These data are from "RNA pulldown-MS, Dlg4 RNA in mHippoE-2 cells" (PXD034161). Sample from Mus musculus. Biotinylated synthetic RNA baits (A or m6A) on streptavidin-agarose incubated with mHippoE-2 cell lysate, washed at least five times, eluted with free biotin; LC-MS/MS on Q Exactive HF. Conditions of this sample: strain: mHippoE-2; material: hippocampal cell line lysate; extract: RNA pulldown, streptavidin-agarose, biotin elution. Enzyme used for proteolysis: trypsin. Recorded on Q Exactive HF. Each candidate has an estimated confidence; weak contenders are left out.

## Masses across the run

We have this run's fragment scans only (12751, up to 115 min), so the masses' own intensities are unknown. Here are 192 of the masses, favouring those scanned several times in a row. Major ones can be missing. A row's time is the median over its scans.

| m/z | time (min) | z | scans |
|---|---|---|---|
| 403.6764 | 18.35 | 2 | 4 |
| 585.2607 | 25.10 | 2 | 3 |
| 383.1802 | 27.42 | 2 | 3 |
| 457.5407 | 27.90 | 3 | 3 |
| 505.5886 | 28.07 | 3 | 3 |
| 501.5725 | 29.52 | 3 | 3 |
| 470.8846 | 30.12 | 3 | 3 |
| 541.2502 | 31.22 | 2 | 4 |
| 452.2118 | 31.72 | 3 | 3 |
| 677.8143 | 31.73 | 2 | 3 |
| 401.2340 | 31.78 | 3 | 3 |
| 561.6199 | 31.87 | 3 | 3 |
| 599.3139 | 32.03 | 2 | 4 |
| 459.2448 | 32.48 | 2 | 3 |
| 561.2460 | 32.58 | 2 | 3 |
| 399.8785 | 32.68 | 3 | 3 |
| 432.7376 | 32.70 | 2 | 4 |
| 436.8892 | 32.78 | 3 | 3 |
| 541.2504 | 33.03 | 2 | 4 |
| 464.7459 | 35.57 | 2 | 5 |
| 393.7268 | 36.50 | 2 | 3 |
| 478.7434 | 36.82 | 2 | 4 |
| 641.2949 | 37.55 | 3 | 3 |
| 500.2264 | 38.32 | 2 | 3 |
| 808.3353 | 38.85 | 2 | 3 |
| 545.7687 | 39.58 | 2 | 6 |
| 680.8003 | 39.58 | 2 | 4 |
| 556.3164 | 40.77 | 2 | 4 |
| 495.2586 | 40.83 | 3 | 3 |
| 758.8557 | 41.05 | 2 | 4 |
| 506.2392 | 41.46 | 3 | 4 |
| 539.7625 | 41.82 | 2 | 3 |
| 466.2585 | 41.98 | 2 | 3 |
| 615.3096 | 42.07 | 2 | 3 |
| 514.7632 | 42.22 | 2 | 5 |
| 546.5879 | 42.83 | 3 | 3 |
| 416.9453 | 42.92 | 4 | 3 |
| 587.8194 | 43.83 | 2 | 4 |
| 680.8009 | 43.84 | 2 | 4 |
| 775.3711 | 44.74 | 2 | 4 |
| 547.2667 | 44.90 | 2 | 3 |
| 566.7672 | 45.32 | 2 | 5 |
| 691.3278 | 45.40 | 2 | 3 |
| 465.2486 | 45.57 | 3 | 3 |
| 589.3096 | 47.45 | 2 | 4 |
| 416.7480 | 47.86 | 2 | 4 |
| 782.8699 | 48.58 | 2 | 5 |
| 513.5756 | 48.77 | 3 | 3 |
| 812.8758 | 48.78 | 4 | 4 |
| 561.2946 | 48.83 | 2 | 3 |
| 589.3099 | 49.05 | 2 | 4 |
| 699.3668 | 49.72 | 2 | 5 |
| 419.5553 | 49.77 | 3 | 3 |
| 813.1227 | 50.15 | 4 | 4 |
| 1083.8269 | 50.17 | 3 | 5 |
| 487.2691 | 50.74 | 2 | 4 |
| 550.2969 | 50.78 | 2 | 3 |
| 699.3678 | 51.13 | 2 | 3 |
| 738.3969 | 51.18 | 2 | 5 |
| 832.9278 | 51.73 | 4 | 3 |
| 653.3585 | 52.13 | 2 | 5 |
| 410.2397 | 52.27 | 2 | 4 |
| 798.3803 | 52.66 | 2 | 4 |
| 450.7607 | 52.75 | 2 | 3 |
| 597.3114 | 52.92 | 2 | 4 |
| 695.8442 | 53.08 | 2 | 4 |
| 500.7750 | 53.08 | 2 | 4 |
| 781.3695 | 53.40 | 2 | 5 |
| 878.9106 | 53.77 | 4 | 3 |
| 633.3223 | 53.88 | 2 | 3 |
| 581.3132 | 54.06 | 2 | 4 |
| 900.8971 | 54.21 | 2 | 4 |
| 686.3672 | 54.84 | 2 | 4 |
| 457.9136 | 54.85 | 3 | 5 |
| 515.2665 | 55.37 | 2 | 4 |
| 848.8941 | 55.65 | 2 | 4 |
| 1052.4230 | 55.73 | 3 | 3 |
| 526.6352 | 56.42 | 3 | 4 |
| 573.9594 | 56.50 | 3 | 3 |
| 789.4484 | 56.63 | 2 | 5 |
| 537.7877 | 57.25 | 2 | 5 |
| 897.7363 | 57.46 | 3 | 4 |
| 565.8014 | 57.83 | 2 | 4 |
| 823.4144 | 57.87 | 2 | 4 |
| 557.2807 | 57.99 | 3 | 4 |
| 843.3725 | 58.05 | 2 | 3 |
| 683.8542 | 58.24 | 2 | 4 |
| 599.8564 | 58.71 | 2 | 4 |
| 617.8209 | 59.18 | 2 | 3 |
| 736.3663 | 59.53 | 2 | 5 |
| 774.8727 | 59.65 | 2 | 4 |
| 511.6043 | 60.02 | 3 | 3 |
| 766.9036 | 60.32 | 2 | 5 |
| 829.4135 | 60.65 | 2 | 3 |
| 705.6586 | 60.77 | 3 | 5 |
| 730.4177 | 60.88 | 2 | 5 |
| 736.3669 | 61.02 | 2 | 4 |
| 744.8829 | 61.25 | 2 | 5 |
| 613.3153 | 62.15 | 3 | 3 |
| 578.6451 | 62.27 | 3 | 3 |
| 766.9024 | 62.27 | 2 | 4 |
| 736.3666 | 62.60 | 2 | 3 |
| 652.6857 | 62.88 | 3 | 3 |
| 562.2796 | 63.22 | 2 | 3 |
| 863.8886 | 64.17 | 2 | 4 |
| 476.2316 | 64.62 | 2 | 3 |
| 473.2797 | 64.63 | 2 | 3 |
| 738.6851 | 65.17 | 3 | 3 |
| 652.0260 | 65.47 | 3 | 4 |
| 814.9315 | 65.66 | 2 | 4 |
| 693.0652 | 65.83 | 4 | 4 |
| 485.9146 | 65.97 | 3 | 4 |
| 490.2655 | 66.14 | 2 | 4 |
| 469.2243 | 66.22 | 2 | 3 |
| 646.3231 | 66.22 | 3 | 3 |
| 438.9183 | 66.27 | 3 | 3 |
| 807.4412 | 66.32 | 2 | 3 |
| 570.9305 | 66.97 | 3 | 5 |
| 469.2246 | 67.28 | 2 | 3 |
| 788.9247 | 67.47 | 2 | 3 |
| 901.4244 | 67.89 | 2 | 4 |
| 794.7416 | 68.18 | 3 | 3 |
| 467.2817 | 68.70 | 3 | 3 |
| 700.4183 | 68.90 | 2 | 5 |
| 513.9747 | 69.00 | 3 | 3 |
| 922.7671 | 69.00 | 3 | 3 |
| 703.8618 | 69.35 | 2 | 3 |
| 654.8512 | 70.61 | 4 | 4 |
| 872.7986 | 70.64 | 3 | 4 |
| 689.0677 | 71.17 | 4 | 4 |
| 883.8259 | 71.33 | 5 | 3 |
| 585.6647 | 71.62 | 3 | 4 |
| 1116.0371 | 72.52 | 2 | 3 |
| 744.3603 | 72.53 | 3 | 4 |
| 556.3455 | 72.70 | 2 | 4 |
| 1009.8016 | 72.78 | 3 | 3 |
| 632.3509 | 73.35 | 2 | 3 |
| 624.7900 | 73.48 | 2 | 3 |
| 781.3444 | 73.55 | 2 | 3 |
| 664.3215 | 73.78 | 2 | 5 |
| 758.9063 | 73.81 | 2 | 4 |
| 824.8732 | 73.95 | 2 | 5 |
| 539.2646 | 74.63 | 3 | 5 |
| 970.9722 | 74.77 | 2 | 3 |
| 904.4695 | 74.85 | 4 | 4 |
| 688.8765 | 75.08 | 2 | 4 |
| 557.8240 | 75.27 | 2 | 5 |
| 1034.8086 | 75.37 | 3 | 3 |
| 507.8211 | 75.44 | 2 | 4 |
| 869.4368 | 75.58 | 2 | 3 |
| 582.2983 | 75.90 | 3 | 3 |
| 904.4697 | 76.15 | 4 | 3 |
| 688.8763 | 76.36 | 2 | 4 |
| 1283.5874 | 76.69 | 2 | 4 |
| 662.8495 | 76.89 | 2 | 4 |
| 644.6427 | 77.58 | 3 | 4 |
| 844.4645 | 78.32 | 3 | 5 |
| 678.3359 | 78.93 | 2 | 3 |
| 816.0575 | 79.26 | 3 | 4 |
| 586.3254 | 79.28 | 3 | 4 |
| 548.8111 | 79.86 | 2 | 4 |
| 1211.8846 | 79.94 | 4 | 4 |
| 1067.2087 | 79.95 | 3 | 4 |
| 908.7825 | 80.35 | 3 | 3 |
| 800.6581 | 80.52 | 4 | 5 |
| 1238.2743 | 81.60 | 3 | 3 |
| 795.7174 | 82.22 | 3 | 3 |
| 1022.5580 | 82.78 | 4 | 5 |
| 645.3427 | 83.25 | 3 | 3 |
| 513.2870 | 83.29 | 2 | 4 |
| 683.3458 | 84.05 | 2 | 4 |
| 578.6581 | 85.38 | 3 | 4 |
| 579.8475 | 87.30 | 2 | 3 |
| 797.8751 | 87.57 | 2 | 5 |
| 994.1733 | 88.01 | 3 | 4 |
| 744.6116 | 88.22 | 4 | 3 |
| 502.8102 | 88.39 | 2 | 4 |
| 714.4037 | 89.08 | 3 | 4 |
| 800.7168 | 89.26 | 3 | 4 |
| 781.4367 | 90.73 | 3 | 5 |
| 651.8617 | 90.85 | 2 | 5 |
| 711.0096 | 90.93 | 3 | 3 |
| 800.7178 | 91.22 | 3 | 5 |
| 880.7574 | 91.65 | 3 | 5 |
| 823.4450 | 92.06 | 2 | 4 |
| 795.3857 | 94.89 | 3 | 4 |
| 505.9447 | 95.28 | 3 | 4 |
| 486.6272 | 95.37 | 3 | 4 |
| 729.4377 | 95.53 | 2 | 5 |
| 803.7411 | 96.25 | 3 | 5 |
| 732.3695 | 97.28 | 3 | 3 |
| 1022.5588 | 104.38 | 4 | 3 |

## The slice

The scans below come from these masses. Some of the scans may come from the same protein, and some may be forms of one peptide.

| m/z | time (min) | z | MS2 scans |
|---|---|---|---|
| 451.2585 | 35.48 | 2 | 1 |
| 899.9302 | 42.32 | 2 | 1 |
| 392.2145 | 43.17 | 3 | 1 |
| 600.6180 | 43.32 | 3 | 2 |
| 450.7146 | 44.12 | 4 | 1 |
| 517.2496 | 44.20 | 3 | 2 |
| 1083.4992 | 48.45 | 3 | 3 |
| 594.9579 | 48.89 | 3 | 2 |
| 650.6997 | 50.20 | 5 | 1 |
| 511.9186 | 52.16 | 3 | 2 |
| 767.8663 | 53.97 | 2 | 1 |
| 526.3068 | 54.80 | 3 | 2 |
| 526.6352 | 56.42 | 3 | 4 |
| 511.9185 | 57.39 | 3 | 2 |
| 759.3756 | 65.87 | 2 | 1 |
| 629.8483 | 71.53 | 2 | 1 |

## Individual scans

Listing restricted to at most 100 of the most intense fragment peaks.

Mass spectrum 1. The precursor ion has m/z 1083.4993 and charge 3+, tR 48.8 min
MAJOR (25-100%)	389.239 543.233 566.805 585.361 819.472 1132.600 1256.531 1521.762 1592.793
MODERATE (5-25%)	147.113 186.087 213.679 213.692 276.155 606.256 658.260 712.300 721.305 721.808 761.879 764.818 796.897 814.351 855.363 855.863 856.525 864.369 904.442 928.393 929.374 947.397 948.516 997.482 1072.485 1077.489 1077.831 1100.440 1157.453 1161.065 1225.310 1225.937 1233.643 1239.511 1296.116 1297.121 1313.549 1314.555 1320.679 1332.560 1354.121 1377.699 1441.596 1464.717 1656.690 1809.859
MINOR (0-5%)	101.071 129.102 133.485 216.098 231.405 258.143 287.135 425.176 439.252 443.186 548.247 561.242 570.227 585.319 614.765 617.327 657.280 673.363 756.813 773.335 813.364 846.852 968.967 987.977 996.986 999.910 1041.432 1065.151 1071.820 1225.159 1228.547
Sequence: GSGFGHN[Deamidated]GVDGNGVGQSQAGSGSTPSEPHPVLEK
P(correct): 0.95
Ion assignments: 1132.600 = y10, 585.361 = y5, 819.472 = y7, 1521.762 = y15, 1256.531 = b14, 1592.793 = y16, 566.805 = y10++, 543.233 = b6, 389.239 = y3, 1377.699 = y13, 1100.440 = b12, 658.260 = b7, 1077.831 = prec-NH3+++, 929.374 = b10, 1233.643 = y11, 1464.717 = y14, 1441.596 = b16, 864.369 = b19++, 1320.679 = y12, 764.818 = b17++, 276.155 = y2, 855.863 = b19-NH3++, 904.442 = y18++, 147.113 = y1, 796.897 = y16++, 1239.511 = b14-NH3, 1314.555 = b15 13C, 1313.549 = b15, 712.300 = b16-H2O++, 186.087 = internal GQ, 948.516 = y8, 855.363 = b19-H2O++, 1296.116 = y27++, 1157.453 = b13, 721.808 = b16++ 13C, 814.351 = b9, 1077.489 = prec-H2O+++, 1332.560 = b29++, 721.305 = b16++, 1656.690 = b18, 216.098 = internal QS, 996.986 = y20++, 617.327 = y11++, 657.280 = b15++, 258.143 = y2-H2O, 987.977 = y20-H2O++, 548.247 = internal PSEPH, 673.363 = internal PHPVLE, 570.227 = b13-H2O++, 999.910 = b23-NH3++, 439.252 = internal PVLE, 101.071 = immonium Q, 287.135 = internal SQA, 129.102 = y1-H2O

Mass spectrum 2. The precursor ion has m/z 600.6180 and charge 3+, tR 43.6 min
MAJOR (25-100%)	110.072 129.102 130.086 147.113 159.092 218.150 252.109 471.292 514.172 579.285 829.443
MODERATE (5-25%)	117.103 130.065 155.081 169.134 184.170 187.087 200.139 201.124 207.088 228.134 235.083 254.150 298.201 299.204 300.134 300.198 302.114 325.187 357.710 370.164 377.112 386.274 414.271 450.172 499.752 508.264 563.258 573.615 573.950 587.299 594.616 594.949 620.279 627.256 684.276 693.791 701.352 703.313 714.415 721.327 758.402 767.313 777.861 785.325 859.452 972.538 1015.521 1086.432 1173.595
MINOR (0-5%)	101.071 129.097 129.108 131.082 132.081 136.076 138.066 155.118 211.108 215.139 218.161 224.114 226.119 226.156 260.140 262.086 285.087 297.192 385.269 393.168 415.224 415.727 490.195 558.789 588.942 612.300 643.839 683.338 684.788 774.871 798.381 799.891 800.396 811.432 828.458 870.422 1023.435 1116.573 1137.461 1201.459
Sequence: HNM[Oxidation]DIGTWDN[Deamidated]KGPVAK
P(correct): 0.99
Ion assignments: 110.072 = immonium H, 159.092 = immonium W, 129.102 = y1-H2O, 147.113 = y1, 218.150 = y2, 829.443 = y8, 471.292 = y5, 130.086 = y1-NH3, 579.285 = prec-CH4SO+++, 252.109 = b2, 514.172 = b4, 785.325 = b7, 684.276 = b6, 714.415 = y7, 627.256 = b5, 357.710 = y7++, 767.313 = b7-H2O, 1015.521 = y9, 414.271 = y4, 377.112 = internal NM[Oxidation]D, 508.264 = y9++, 594.949 = prec-H2O+++ 13C, 450.172 = b4-CH4SO, 1173.595 = y11, 200.139 = y2-H2O, 587.299 = y11++, 155.081 = internal GP, 594.616 = prec-H2O+++, 620.279 = b6-CH4SO, 693.791 = b12++, 721.327 = b7-CH4SO, 235.083 = b2-NH3, 300.198 = y6++, 201.124 = y2-NH3, 1086.432 = b9, 563.258 = b5-CH4SO, 499.752 = y9-NH3++, 254.150 = internal GPV, 325.187 = internal GPVA, 701.352 = y13++, 302.114 = internal WD, 811.432 = y8-H2O, 415.224 = y8++, 224.114 = a2, 393.168 = b7++, 558.789 = y10++, 643.839 = y12++, 774.871 = y14++, 1116.573 = y10, 1201.459 = b10, 1137.461 = b10-CH4SO, 262.086 = internal NM[Oxidation], 490.195 = internal NM[Oxidation]DI, 684.788 = b12-H2O++

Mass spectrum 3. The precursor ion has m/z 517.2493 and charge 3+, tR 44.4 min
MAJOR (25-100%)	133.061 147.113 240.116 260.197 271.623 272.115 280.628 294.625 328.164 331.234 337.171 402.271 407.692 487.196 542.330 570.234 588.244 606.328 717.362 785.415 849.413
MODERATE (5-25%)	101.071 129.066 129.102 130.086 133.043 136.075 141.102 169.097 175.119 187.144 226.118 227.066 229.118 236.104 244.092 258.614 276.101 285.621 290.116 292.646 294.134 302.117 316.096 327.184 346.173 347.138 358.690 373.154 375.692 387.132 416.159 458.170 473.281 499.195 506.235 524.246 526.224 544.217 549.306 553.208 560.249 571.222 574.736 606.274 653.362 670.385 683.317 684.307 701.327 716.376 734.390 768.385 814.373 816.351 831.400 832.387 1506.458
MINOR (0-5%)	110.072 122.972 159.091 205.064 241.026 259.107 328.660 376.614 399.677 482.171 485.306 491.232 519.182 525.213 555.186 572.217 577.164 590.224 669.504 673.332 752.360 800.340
Sequence: APGM[Oxidation]NTIDQGM[Oxidation]AALK
P(correct): 0.95
Ion assignments: 588.244 = b6, 849.413 = y8, 606.328 = y6, 570.234 = b6-H2O, 785.415 = y8-CH4SO, 542.330 = y6-CH4SO, 147.113 = y1, 717.362 = y7-NH3, 402.271 = y4, 260.197 = y2, 331.234 = y3, 487.196 = b5, 734.390 = y7, 101.071 = immonium Q, 670.385 = y7-CH4SO, 416.159 = internal PGM[Oxidation]N, 816.351 = b8, 130.086 = y1-NH3, 141.102 = a2, 129.102 = y1-H2O, 302.117 = internal PGM[Oxidation], 244.092 = internal DQ, 571.222 = b6-NH3, 701.327 = b7, 373.154 = b4, 347.138 = internal GM[Oxidation]AA, 524.246 = b6-CH4SO, 169.097 = b2, 683.317 = b7-H2O, 229.118 = internal ID, 832.387 = y8-NH3, 549.306 = y5, 276.101 = internal GM[Oxidation]A, 684.307 = b7-NH3, 831.400 = y8-H2O, 560.249 = a6, 226.118 = b3, 290.116 = internal M[Oxidation]AA, 485.306 = y5-CH4SO, 752.360 = b8-CH4SO, 205.064 = internal GM[Oxidation], 673.332 = a7

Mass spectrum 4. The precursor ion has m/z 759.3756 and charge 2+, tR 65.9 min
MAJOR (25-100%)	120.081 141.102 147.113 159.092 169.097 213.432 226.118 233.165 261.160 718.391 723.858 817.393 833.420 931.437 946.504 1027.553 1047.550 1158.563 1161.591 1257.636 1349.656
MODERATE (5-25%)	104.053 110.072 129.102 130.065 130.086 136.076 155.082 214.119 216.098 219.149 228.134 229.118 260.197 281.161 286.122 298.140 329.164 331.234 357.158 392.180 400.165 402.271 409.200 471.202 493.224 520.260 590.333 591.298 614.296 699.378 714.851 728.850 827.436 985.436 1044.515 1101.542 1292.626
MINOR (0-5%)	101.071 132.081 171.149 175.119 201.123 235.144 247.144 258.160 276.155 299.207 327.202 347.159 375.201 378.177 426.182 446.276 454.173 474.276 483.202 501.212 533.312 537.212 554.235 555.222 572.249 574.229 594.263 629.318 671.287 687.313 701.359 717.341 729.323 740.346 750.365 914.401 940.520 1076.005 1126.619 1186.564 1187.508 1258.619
Compared with scan 3, this peptide measures about 31.99 Da lighter. The peaks in common include that scan's b2, b3, y1, y2, y3 and y4.
Sequence: APGMNTIDQGMAALK
P(correct): 0.99
Ion assignments: 723.858 = y14++, 147.113 = y1, 833.420 = y8, 141.102 = a2, 226.118 = b3, 1161.591 = y11, 1349.656 = y13, 1047.550 = y10, 946.504 = y9, 169.097 = b2, 718.391 = y7, 260.197 = y2, 130.086 = y1-NH3, 331.234 = y3, 104.053 = immonium M, 590.333 = y6, 400.165 = internal PGMN, 129.102 = y1-H2O, 402.271 = y4, 714.851 = y14-H2O++, 329.164 = a4, 286.122 = internal PGM, 357.158 = b4, 985.436 = b10, 471.202 = b5, 1292.626 = y12, 614.296 = internal PGMNTI, 750.365 = prec-H2O++, 454.173 = b5-NH3, 701.359 = y7-NH3, 533.312 = y5, 1187.508 = b12, 501.212 = internal PGMNT, 572.249 = b6, 555.222 = b6-NH3, 101.071 = immonium Q, 554.235 = b6-H2O
Another precursor seems to contribute: DLYVSIQPVQEAR/2 at m/z 759.40, with 175.119 = y1, 229.118 = b2, 375.201 = y3, 392.180 = b3, 699.378 = y6, 827.436 = y7, 940.520 = y8, 1027.553 = y9, 1126.619 = y10

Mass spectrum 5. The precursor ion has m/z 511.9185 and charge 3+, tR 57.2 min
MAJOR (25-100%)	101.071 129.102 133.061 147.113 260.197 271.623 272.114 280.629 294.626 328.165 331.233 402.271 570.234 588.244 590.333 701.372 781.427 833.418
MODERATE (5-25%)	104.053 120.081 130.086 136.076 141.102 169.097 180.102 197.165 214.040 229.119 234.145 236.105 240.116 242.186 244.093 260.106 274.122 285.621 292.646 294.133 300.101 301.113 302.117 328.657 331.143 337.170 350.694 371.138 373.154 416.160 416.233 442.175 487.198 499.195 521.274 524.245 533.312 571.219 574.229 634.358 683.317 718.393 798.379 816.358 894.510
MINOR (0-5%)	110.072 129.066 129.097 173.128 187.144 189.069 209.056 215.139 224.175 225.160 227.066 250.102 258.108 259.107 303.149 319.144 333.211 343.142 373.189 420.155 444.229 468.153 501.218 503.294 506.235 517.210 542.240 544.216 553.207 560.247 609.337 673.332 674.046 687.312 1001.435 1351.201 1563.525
Compared with scan 3, this peptide measures about 15.99 Da lighter. Shared peaks include scan 3's b4, b5, b6, b8, y1, y2, y3 and y4. Shifted by that mass: that scan's y5 to 533.312, y6 to 590.333, y7 to 718.393, y8 to 833.418.
Sequence: APGM[Oxidation]NTIDQGMAALK
P(correct): 0.98
Ion assignments: 129.102 = y1-H2O, 590.333 = y6, 833.418 = y8, 588.244 = b6, 570.234 = b6-H2O, 402.271 = y4, 147.113 = y1, 331.233 = y3, 260.197 = y2, 101.071 = immonium Q, 331.143 = internal GMAA, 718.393 = y7, 244.093 = internal DQ, 487.198 = b5, 302.117 = internal PGM[Oxidation], 373.154 = b4, 130.086 = y1-NH3, 416.160 = internal PGM[Oxidation]N, 571.219 = b6-NH3, 104.053 = immonium M, 533.312 = y5, 141.102 = a2, 816.358 = b8, 260.106 = internal GMA, 524.245 = b6-CH4SO, 229.119 = internal ID, 301.113 = internal DQG, 242.186 = y2-H2O, 274.122 = internal MAA, 169.097 = b2, 517.210 = internal PGM[Oxidation]NT, 420.155 = internal GM[Oxidation]NT, 189.069 = internal GM, 1001.435 = b10, 187.144 = internal TI-CO, 215.139 = internal TI, 560.247 = a6

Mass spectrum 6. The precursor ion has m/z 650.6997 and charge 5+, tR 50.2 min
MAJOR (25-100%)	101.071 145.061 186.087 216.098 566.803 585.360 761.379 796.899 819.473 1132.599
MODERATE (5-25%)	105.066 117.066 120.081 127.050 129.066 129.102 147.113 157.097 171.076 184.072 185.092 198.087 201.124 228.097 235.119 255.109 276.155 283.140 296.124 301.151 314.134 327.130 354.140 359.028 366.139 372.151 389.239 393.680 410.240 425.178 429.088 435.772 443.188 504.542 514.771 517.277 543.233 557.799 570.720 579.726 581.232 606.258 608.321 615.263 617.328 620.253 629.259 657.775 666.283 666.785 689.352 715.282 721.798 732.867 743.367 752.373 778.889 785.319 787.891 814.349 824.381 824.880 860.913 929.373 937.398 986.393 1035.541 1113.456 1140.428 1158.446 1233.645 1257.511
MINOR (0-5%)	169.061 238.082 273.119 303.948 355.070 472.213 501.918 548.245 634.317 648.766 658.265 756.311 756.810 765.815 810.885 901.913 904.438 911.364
Sequence: GSGFGHN[Deamidated]GVDGNGVGQSQAGSGSTPSEPHPVLEK at M+1
P(correct): 0.90
Ion assignments: 566.803 = y10++, 1132.599 = y10, 819.473 = y7, 585.360 = y5, 761.379 = y15++, 186.087 = internal GQ, 145.061 = b2, 796.899 = y16++, 216.098 = internal QS, 101.071 = immonium Q, 617.328 = y11++, 814.349 = b9, 410.240 = y7++, 929.373 = b10, 689.352 = y13++, 117.066 = a2, 120.081 = immonium F, 732.867 = y14++, 147.113 = y1, 129.102 = y1-H2O, 184.072 = b3-H2O, 787.891 = y16-H2O++, 752.373 = y15-H2O++, 255.109 = internal GQS-H2O, 620.253 = b14-NH3++, 389.239 = y3, 129.066 = internal AG, 198.087 = internal QS-H2O, 127.050 = b2-H2O, 314.134 = internal PSE, 570.720 = b13-NH3++, 276.155 = y2, 986.393 = b11, 296.124 = internal PSE-H2O, 608.321 = y11-H2O++, 1233.645 = y11, 1035.541 = y9, 157.097 = internal GV, 235.119 = internal PH, 557.799 = y10-H2O++, 185.092 = internal PS, 715.282 = b8, 1140.428 = b13-NH3, 543.233 = b6, 911.364 = b10-H2O, 904.438 = y18++, 273.119 = internal GQS, 756.810 = b17-NH3++ 13C, 548.245 = internal PSEPH, 658.265 = b7, 648.766 = b15-NH3++, 756.311 = b17-NH3++

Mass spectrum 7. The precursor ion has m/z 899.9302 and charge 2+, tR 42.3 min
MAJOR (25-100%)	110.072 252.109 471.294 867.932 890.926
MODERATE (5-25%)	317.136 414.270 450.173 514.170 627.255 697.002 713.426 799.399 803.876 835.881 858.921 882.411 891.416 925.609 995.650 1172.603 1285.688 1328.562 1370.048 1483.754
Relative to scan 2, the neutral mass is about 0.99 Da lighter. The peaks in common include scan 2's b2, b4, b5, y4 and y5. Moved by the same mass: that scan's y7 to 713.426, y11 to 1172.603.
Sequence: HNM[Oxidation]DIGTWDNKGPVAK
P(correct): 0.90
Ion assignments: 867.932 = prec-CH4SO++, 471.294 = y5, 110.072 = immonium H, 252.109 = b2, 890.926 = prec-H2O++, 1172.603 = y11, 514.170 = b4, 891.416 = prec-NH3++, 1285.688 = y12, 713.426 = y7, 627.255 = b5, 1483.754 = y14-CH4SO, 414.270 = y4, 1328.562 = b11, 450.173 = b4-CH4SO

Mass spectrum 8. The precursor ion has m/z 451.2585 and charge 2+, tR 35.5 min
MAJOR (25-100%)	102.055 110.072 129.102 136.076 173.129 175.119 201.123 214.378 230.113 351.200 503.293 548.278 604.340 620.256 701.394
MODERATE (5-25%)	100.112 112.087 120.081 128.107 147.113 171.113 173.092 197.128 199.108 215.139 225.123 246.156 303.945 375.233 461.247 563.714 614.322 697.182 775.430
Sequence: VTPTQSLR
P(correct): 0.99
Ion assignments: 701.394 = y6, 351.200 = y6++, 173.129 = a2, 175.119 = y1, 230.113 = internal TQ, 201.123 = b2, 503.293 = y4, 604.340 = y5, 375.233 = y3, 112.087 = immonium R-NH3, 171.113 = internal TP-CO, 199.108 = internal TP

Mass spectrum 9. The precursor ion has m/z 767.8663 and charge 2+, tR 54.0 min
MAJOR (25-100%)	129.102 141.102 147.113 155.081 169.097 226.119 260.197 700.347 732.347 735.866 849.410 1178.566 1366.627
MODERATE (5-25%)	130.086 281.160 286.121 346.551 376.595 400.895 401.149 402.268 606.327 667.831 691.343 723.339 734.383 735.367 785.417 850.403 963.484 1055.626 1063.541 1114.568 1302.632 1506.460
Relative to scan 5, the neutral mass is about 0.98 Da heavier. Shared peaks include that scan's b2, y1, y2 and y4.
Sequence: APGMN[Deamidated]TIDQGM[Oxidation]AALK
P(correct): 0.99
Ion assignments: 732.347 = y14++, 735.866 = prec-CH4SO++, 147.113 = y1, 226.119 = b3, 141.102 = a2, 700.347 = y14-CH4SO++, 129.102 = y1-H2O, 260.197 = y2, 169.097 = b2, 849.410 = y8, 155.081 = internal PG, 1178.566 = y11, 1366.627 = y13, 1302.632 = y13-CH4SO, 401.149 = internal PGMN[Deamidated], 130.086 = y1-NH3, 1114.568 = y11-CH4SO, 734.383 = y7, 785.417 = y8-CH4SO, 1063.541 = y10, 402.268 = y4, 723.339 = y14-H2O++, 606.327 = y6, 286.121 = internal PGM

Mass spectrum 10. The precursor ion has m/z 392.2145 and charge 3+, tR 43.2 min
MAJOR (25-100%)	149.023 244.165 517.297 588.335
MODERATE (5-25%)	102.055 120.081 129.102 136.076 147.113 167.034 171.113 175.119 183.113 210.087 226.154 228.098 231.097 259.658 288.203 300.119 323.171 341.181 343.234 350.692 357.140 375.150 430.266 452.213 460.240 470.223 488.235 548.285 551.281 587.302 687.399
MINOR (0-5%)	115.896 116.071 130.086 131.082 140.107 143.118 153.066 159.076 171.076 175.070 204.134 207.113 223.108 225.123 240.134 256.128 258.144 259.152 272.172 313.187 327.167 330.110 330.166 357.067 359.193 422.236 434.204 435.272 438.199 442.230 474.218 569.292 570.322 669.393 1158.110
Sequence: LGSTEVASSVPK
P(correct): 0.99
Ion assignments: 244.165 = y2, 517.297 = y5, 588.335 = y6, 488.235 = b5, 147.113 = y1, 470.223 = b5-H2O, 226.154 = y2-H2O, 129.102 = y1-H2O, 430.266 = y4, 102.055 = immonium E, 171.113 = b2, 341.181 = b4-H2O, 343.234 = y3, 460.240 = a5, 231.097 = internal TE, 375.150 = internal GSTE, 587.302 = b6, 687.399 = y7, 130.086 = y1-NH3, 570.322 = y6-H2O, 143.118 = a2, 131.082 = internal AS-CO, 330.166 = internal TEV, 669.393 = y7-H2O, 569.292 = b6-H2O, 240.134 = b3-H2O, 159.076 = internal AS, 258.144 = b3, 259.152 = y5++, 175.070 = internal SS, 359.193 = b4

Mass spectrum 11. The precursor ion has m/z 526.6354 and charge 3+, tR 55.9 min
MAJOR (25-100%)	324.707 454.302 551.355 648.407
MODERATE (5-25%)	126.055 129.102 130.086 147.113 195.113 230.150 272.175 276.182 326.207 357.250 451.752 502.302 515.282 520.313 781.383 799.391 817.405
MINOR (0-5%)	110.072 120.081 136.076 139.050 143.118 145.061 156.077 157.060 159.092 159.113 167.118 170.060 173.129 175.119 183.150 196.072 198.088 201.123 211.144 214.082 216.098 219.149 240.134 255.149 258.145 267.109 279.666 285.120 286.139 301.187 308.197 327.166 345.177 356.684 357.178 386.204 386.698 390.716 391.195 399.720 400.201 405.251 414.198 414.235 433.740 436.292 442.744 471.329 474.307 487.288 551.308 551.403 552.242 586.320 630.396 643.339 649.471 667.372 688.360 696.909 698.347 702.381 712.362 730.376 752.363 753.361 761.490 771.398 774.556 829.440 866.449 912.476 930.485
Sequence: TKN[Deamidated]GIAGSSLPPPPIK
P(correct): 0.99
Ion assignments: 648.407 = y6, 454.302 = y4, 551.355 = y5, 324.707 = y6++, 129.102 = y1-H2O, 799.391 = b9-H2O, 817.405 = b9, 357.250 = y3, 147.113 = y1, 195.113 = internal PP, 130.086 = y1-NH3, 502.302 = internal PPPPI, 276.182 = y5++, 230.150 = b2, 515.282 = b5, 930.485 = b10, 712.362 = b8-H2O, 400.201 = b9-H2O++, 173.129 = internal SL-CO, 436.292 = y4-H2O, 912.476 = b10-H2O, 586.320 = b6, 286.139 = internal N[Deamidated]GI, 183.150 = internal LP-CO, 761.490 = y7, 643.339 = b7, 308.197 = internal LPP, 345.177 = b3, 145.061 = internal GS, 405.251 = internal LPPP, 357.178 = b8-NH3++, 414.235 = internal KN[Deamidated]GI, 211.144 = internal LP, 201.123 = internal SL, 730.376 = b8, 167.118 = internal PP-CO, 198.088 = internal AGS-H2O, 487.288 = a5, 356.684 = b8-H2O++, 216.098 = internal AGS, 327.166 = b3-H2O, 258.145 = b5++, 702.381 = a8

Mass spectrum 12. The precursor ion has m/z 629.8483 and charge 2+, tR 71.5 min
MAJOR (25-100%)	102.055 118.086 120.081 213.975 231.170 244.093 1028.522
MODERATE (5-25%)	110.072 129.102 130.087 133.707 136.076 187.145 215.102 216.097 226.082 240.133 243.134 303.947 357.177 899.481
Sequence: no peptide assigned

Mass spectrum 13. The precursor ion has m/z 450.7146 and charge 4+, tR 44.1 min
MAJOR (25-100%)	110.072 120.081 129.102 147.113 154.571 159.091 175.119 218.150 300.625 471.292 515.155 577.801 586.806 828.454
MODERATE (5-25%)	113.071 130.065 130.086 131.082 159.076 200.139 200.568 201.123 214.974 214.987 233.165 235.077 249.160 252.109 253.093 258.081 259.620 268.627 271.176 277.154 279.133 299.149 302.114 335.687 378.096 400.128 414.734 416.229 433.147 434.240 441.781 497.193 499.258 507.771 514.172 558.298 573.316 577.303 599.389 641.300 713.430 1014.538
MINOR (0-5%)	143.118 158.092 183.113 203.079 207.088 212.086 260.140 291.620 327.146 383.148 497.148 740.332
Same neutral mass as scan 2, at another charge. A modification may sit on another residue here, which would move the fragments between the two sites. Recurring here: scan 2's y1, y2 and y5.
Sequence: HN[Deamidated]M[Oxidation]DIGTWDNKGPVAK
P(correct): 0.98
Ion assignments: 515.155 = b4, 159.091 = immonium W, 586.806 = y11++, 110.072 = immonium H, 147.113 = y1, 129.102 = y1-H2O, 471.292 = y5, 218.150 = y2, 577.801 = y11-H2O++, 828.454 = y8, 400.128 = b3, 507.771 = y9++, 130.086 = y1-NH3, 131.082 = internal GT-CO, 499.258 = y9-NH3++, 713.430 = y7, 201.123 = y2-NH3, 258.081 = b4++, 253.093 = b2, 200.568 = b3++, 378.096 = internal N[Deamidated]M[Oxidation]D, 200.139 = y2-H2O, 599.389 = y6, 159.076 = internal GT, 302.114 = internal WD, 558.298 = y10++, 414.734 = y8++, 1014.538 = y9, 497.148 = b4-H2O

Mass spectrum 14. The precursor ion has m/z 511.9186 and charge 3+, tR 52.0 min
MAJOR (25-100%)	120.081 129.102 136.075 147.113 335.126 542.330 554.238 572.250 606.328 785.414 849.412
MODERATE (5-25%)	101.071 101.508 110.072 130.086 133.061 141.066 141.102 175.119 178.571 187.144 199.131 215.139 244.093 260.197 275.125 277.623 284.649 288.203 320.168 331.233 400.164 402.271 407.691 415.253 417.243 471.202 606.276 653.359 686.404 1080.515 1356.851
The same precursor as scan 5, but 5 min earlier. A modification may sit on another residue here, which would move the fragments between the two sites. Recurring here: that scan's y1, y2, y3 and y4.
Sequence: APGMNTIDQGM[Oxidation]AALK
P(correct): 0.99
Ion assignments: 849.412 = y8, 554.238 = b6-H2O, 785.414 = y8-CH4SO, 606.328 = y6, 572.250 = b6, 147.113 = y1, 129.102 = y1-H2O, 542.330 = y6-CH4SO, 130.086 = y1-NH3, 260.197 = y2, 101.071 = immonium Q, 331.233 = y3, 402.271 = y4, 471.202 = b5, 400.164 = internal PGMN, 141.102 = a2

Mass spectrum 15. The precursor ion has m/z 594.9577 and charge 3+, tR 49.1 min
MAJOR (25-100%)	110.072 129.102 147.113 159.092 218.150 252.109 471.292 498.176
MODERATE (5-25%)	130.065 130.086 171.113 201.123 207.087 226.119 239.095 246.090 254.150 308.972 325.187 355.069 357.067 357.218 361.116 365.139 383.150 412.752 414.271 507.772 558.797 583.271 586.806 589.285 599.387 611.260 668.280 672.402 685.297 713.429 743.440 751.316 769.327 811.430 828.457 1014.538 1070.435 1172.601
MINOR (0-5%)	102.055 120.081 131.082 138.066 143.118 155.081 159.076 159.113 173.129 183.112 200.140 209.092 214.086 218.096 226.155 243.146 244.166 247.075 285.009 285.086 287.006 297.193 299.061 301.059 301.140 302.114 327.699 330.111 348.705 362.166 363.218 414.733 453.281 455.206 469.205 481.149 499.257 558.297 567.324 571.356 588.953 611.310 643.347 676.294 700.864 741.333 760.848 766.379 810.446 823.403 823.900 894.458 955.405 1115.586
Compared with scan 7, this peptide measures about 15.99 Da lighter. The peaks in common include scan 7's b2, y4, y5, y7 and y11. Moved by the same mass: that scan's b4 to 498.176, b5 to 611.260.
Sequence: HNMDIGTWDNKGPVAK
P(correct): 0.99
Ion assignments: 110.072 = immonium H, 159.092 = immonium W, 129.102 = y1-H2O, 218.150 = y2, 471.292 = y5, 252.109 = b2, 147.113 = y1, 498.176 = b4, 130.086 = y1-NH3, 828.457 = y8, 668.280 = b6, 769.327 = b7, 751.316 = b7-H2O, 611.260 = b5, 713.429 = y7, 1014.538 = y9, 357.218 = y7++, 361.116 = internal NMD, 246.090 = internal NM, 414.271 = y4, 201.123 = y2-NH3, 507.772 = y9++, 599.387 = y6, 171.113 = internal IG, 1172.601 = y11, 383.150 = b3, 365.139 = b3-H2O, 685.297 = b12++, 1070.435 = b9, 586.806 = y11++, 811.430 = y8-NH3, 589.285 = prec-NH3+++, 325.187 = internal GPVA, 254.150 = internal GPV, 700.864 = y13++, 200.140 = y2-H2O, 143.118 = internal IG-CO, 823.900 = y15++ 13C, 159.076 = internal GT, 643.347 = y12++, 218.096 = internal NM-CO, 766.379 = y14++, 348.705 = y7-NH3++, 155.081 = internal GP, 499.257 = y9-NH3++, 414.733 = y8++, 741.333 = a7, 302.114 = internal WD, 243.146 = internal NK, 676.294 = b12-H2O++, 159.113 = y3++, 558.297 = y10++, 955.405 = b8, 247.075 = internal MD, 481.149 = b4-NH3, 588.953 = prec-H2O+++, 1115.586 = y10, 810.446 = y8-H2O, 823.403 = y15++, 131.082 = internal GT-CO, 469.205 = b8-H2O++

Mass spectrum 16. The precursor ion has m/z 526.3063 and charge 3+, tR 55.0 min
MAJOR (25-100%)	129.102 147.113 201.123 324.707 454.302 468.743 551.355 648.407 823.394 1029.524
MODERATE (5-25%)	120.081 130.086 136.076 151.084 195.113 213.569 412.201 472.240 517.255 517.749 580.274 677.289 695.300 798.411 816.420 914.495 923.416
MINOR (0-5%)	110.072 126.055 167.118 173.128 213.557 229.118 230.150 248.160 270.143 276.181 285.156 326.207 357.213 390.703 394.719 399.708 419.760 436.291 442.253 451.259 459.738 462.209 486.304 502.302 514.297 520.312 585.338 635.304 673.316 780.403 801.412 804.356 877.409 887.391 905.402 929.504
Relative to scan 11, the neutral mass is about 0.99 Da lighter. Recurring here: scan 11's b2, y1, y4, y5, y5++, y6 and y6++. Shifted by that mass: that scan's b5 to 514.297, b6 to 585.338, b9 to 816.420, b10 to 929.504.
Sequence: TKNGIAGSSLPPPPIK
P(correct): 0.99
Ion assignments: 648.407 = y6, 129.102 = y1-H2O, 324.707 = y6++, 454.302 = y4, 551.355 = y5, 147.113 = y1, 130.086 = y1-NH3, 816.420 = b9, 798.411 = b9-H2O, 502.302 = internal PPPPI, 486.304 = a5, 285.156 = internal NGI, 585.338 = b6, 929.504 = b10, 514.297 = b5, 230.150 = b2, 436.291 = y4-H2O, 399.708 = b9-H2O++, 276.181 = y5++

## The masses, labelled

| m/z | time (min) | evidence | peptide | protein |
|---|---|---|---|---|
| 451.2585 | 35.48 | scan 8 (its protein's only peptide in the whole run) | VTPTQSLR | Mcm4 (rests on one peptide) |
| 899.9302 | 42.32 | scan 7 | HNM[Oxidation]DIGTWDNKGPVAK | Ythdf2 |
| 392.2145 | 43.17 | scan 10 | LGSTEVASSVPK | Ythdf2 |
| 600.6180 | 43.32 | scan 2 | HNM[Oxidation]DIGTWDN[Deamidated]KGPVAK | Ythdf2 |
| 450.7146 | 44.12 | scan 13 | HN[Deamidated]M[Oxidation]DIGTWDNKGPVAK | Ythdf2 |
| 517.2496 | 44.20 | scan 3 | APGM[Oxidation]NTIDQGM[Oxidation]AALK | Ythdf2 |
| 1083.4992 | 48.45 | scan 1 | GSGFGHN[Deamidated]GVDGNGVGQSQAGSGSTPSEPHPVLEK | Ythdf2 |
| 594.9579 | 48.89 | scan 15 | HNMDIGTWDNKGPVAK | Ythdf2 |
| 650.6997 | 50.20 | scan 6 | GSGFGHN[Deamidated]GVDGNGVGQSQAGSGSTPSEPHPVLEK at M+1 | Ythdf2 |
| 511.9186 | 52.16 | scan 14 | APGMNTIDQGM[Oxidation]AALK | Ythdf2 |
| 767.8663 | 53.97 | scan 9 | APGMN[Deamidated]TIDQGM[Oxidation]AALK | Ythdf2 |
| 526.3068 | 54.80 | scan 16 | TKNGIAGSSLPPPPIK | Ythdf2 |
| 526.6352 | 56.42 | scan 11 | TKN[Deamidated]GIAGSSLPPPPIK | Ythdf2 |
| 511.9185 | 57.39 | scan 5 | APGM[Oxidation]NTIDQGMAALK | Ythdf2 |
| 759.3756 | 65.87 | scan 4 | APGMNTIDQGMAALK | Ythdf2 |
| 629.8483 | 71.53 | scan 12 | not assigned | - |

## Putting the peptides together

- Scans 1, 2, 3, 4, 5, 6, 7, 9, 10, 11, 13, 14, 15 and 16: 5 peptides of YTH domain-containing family protein 2 (Ythdf2, Q91YT7). These scans cover residues 179-205, 255-286 and 358-391 of its 579 residues.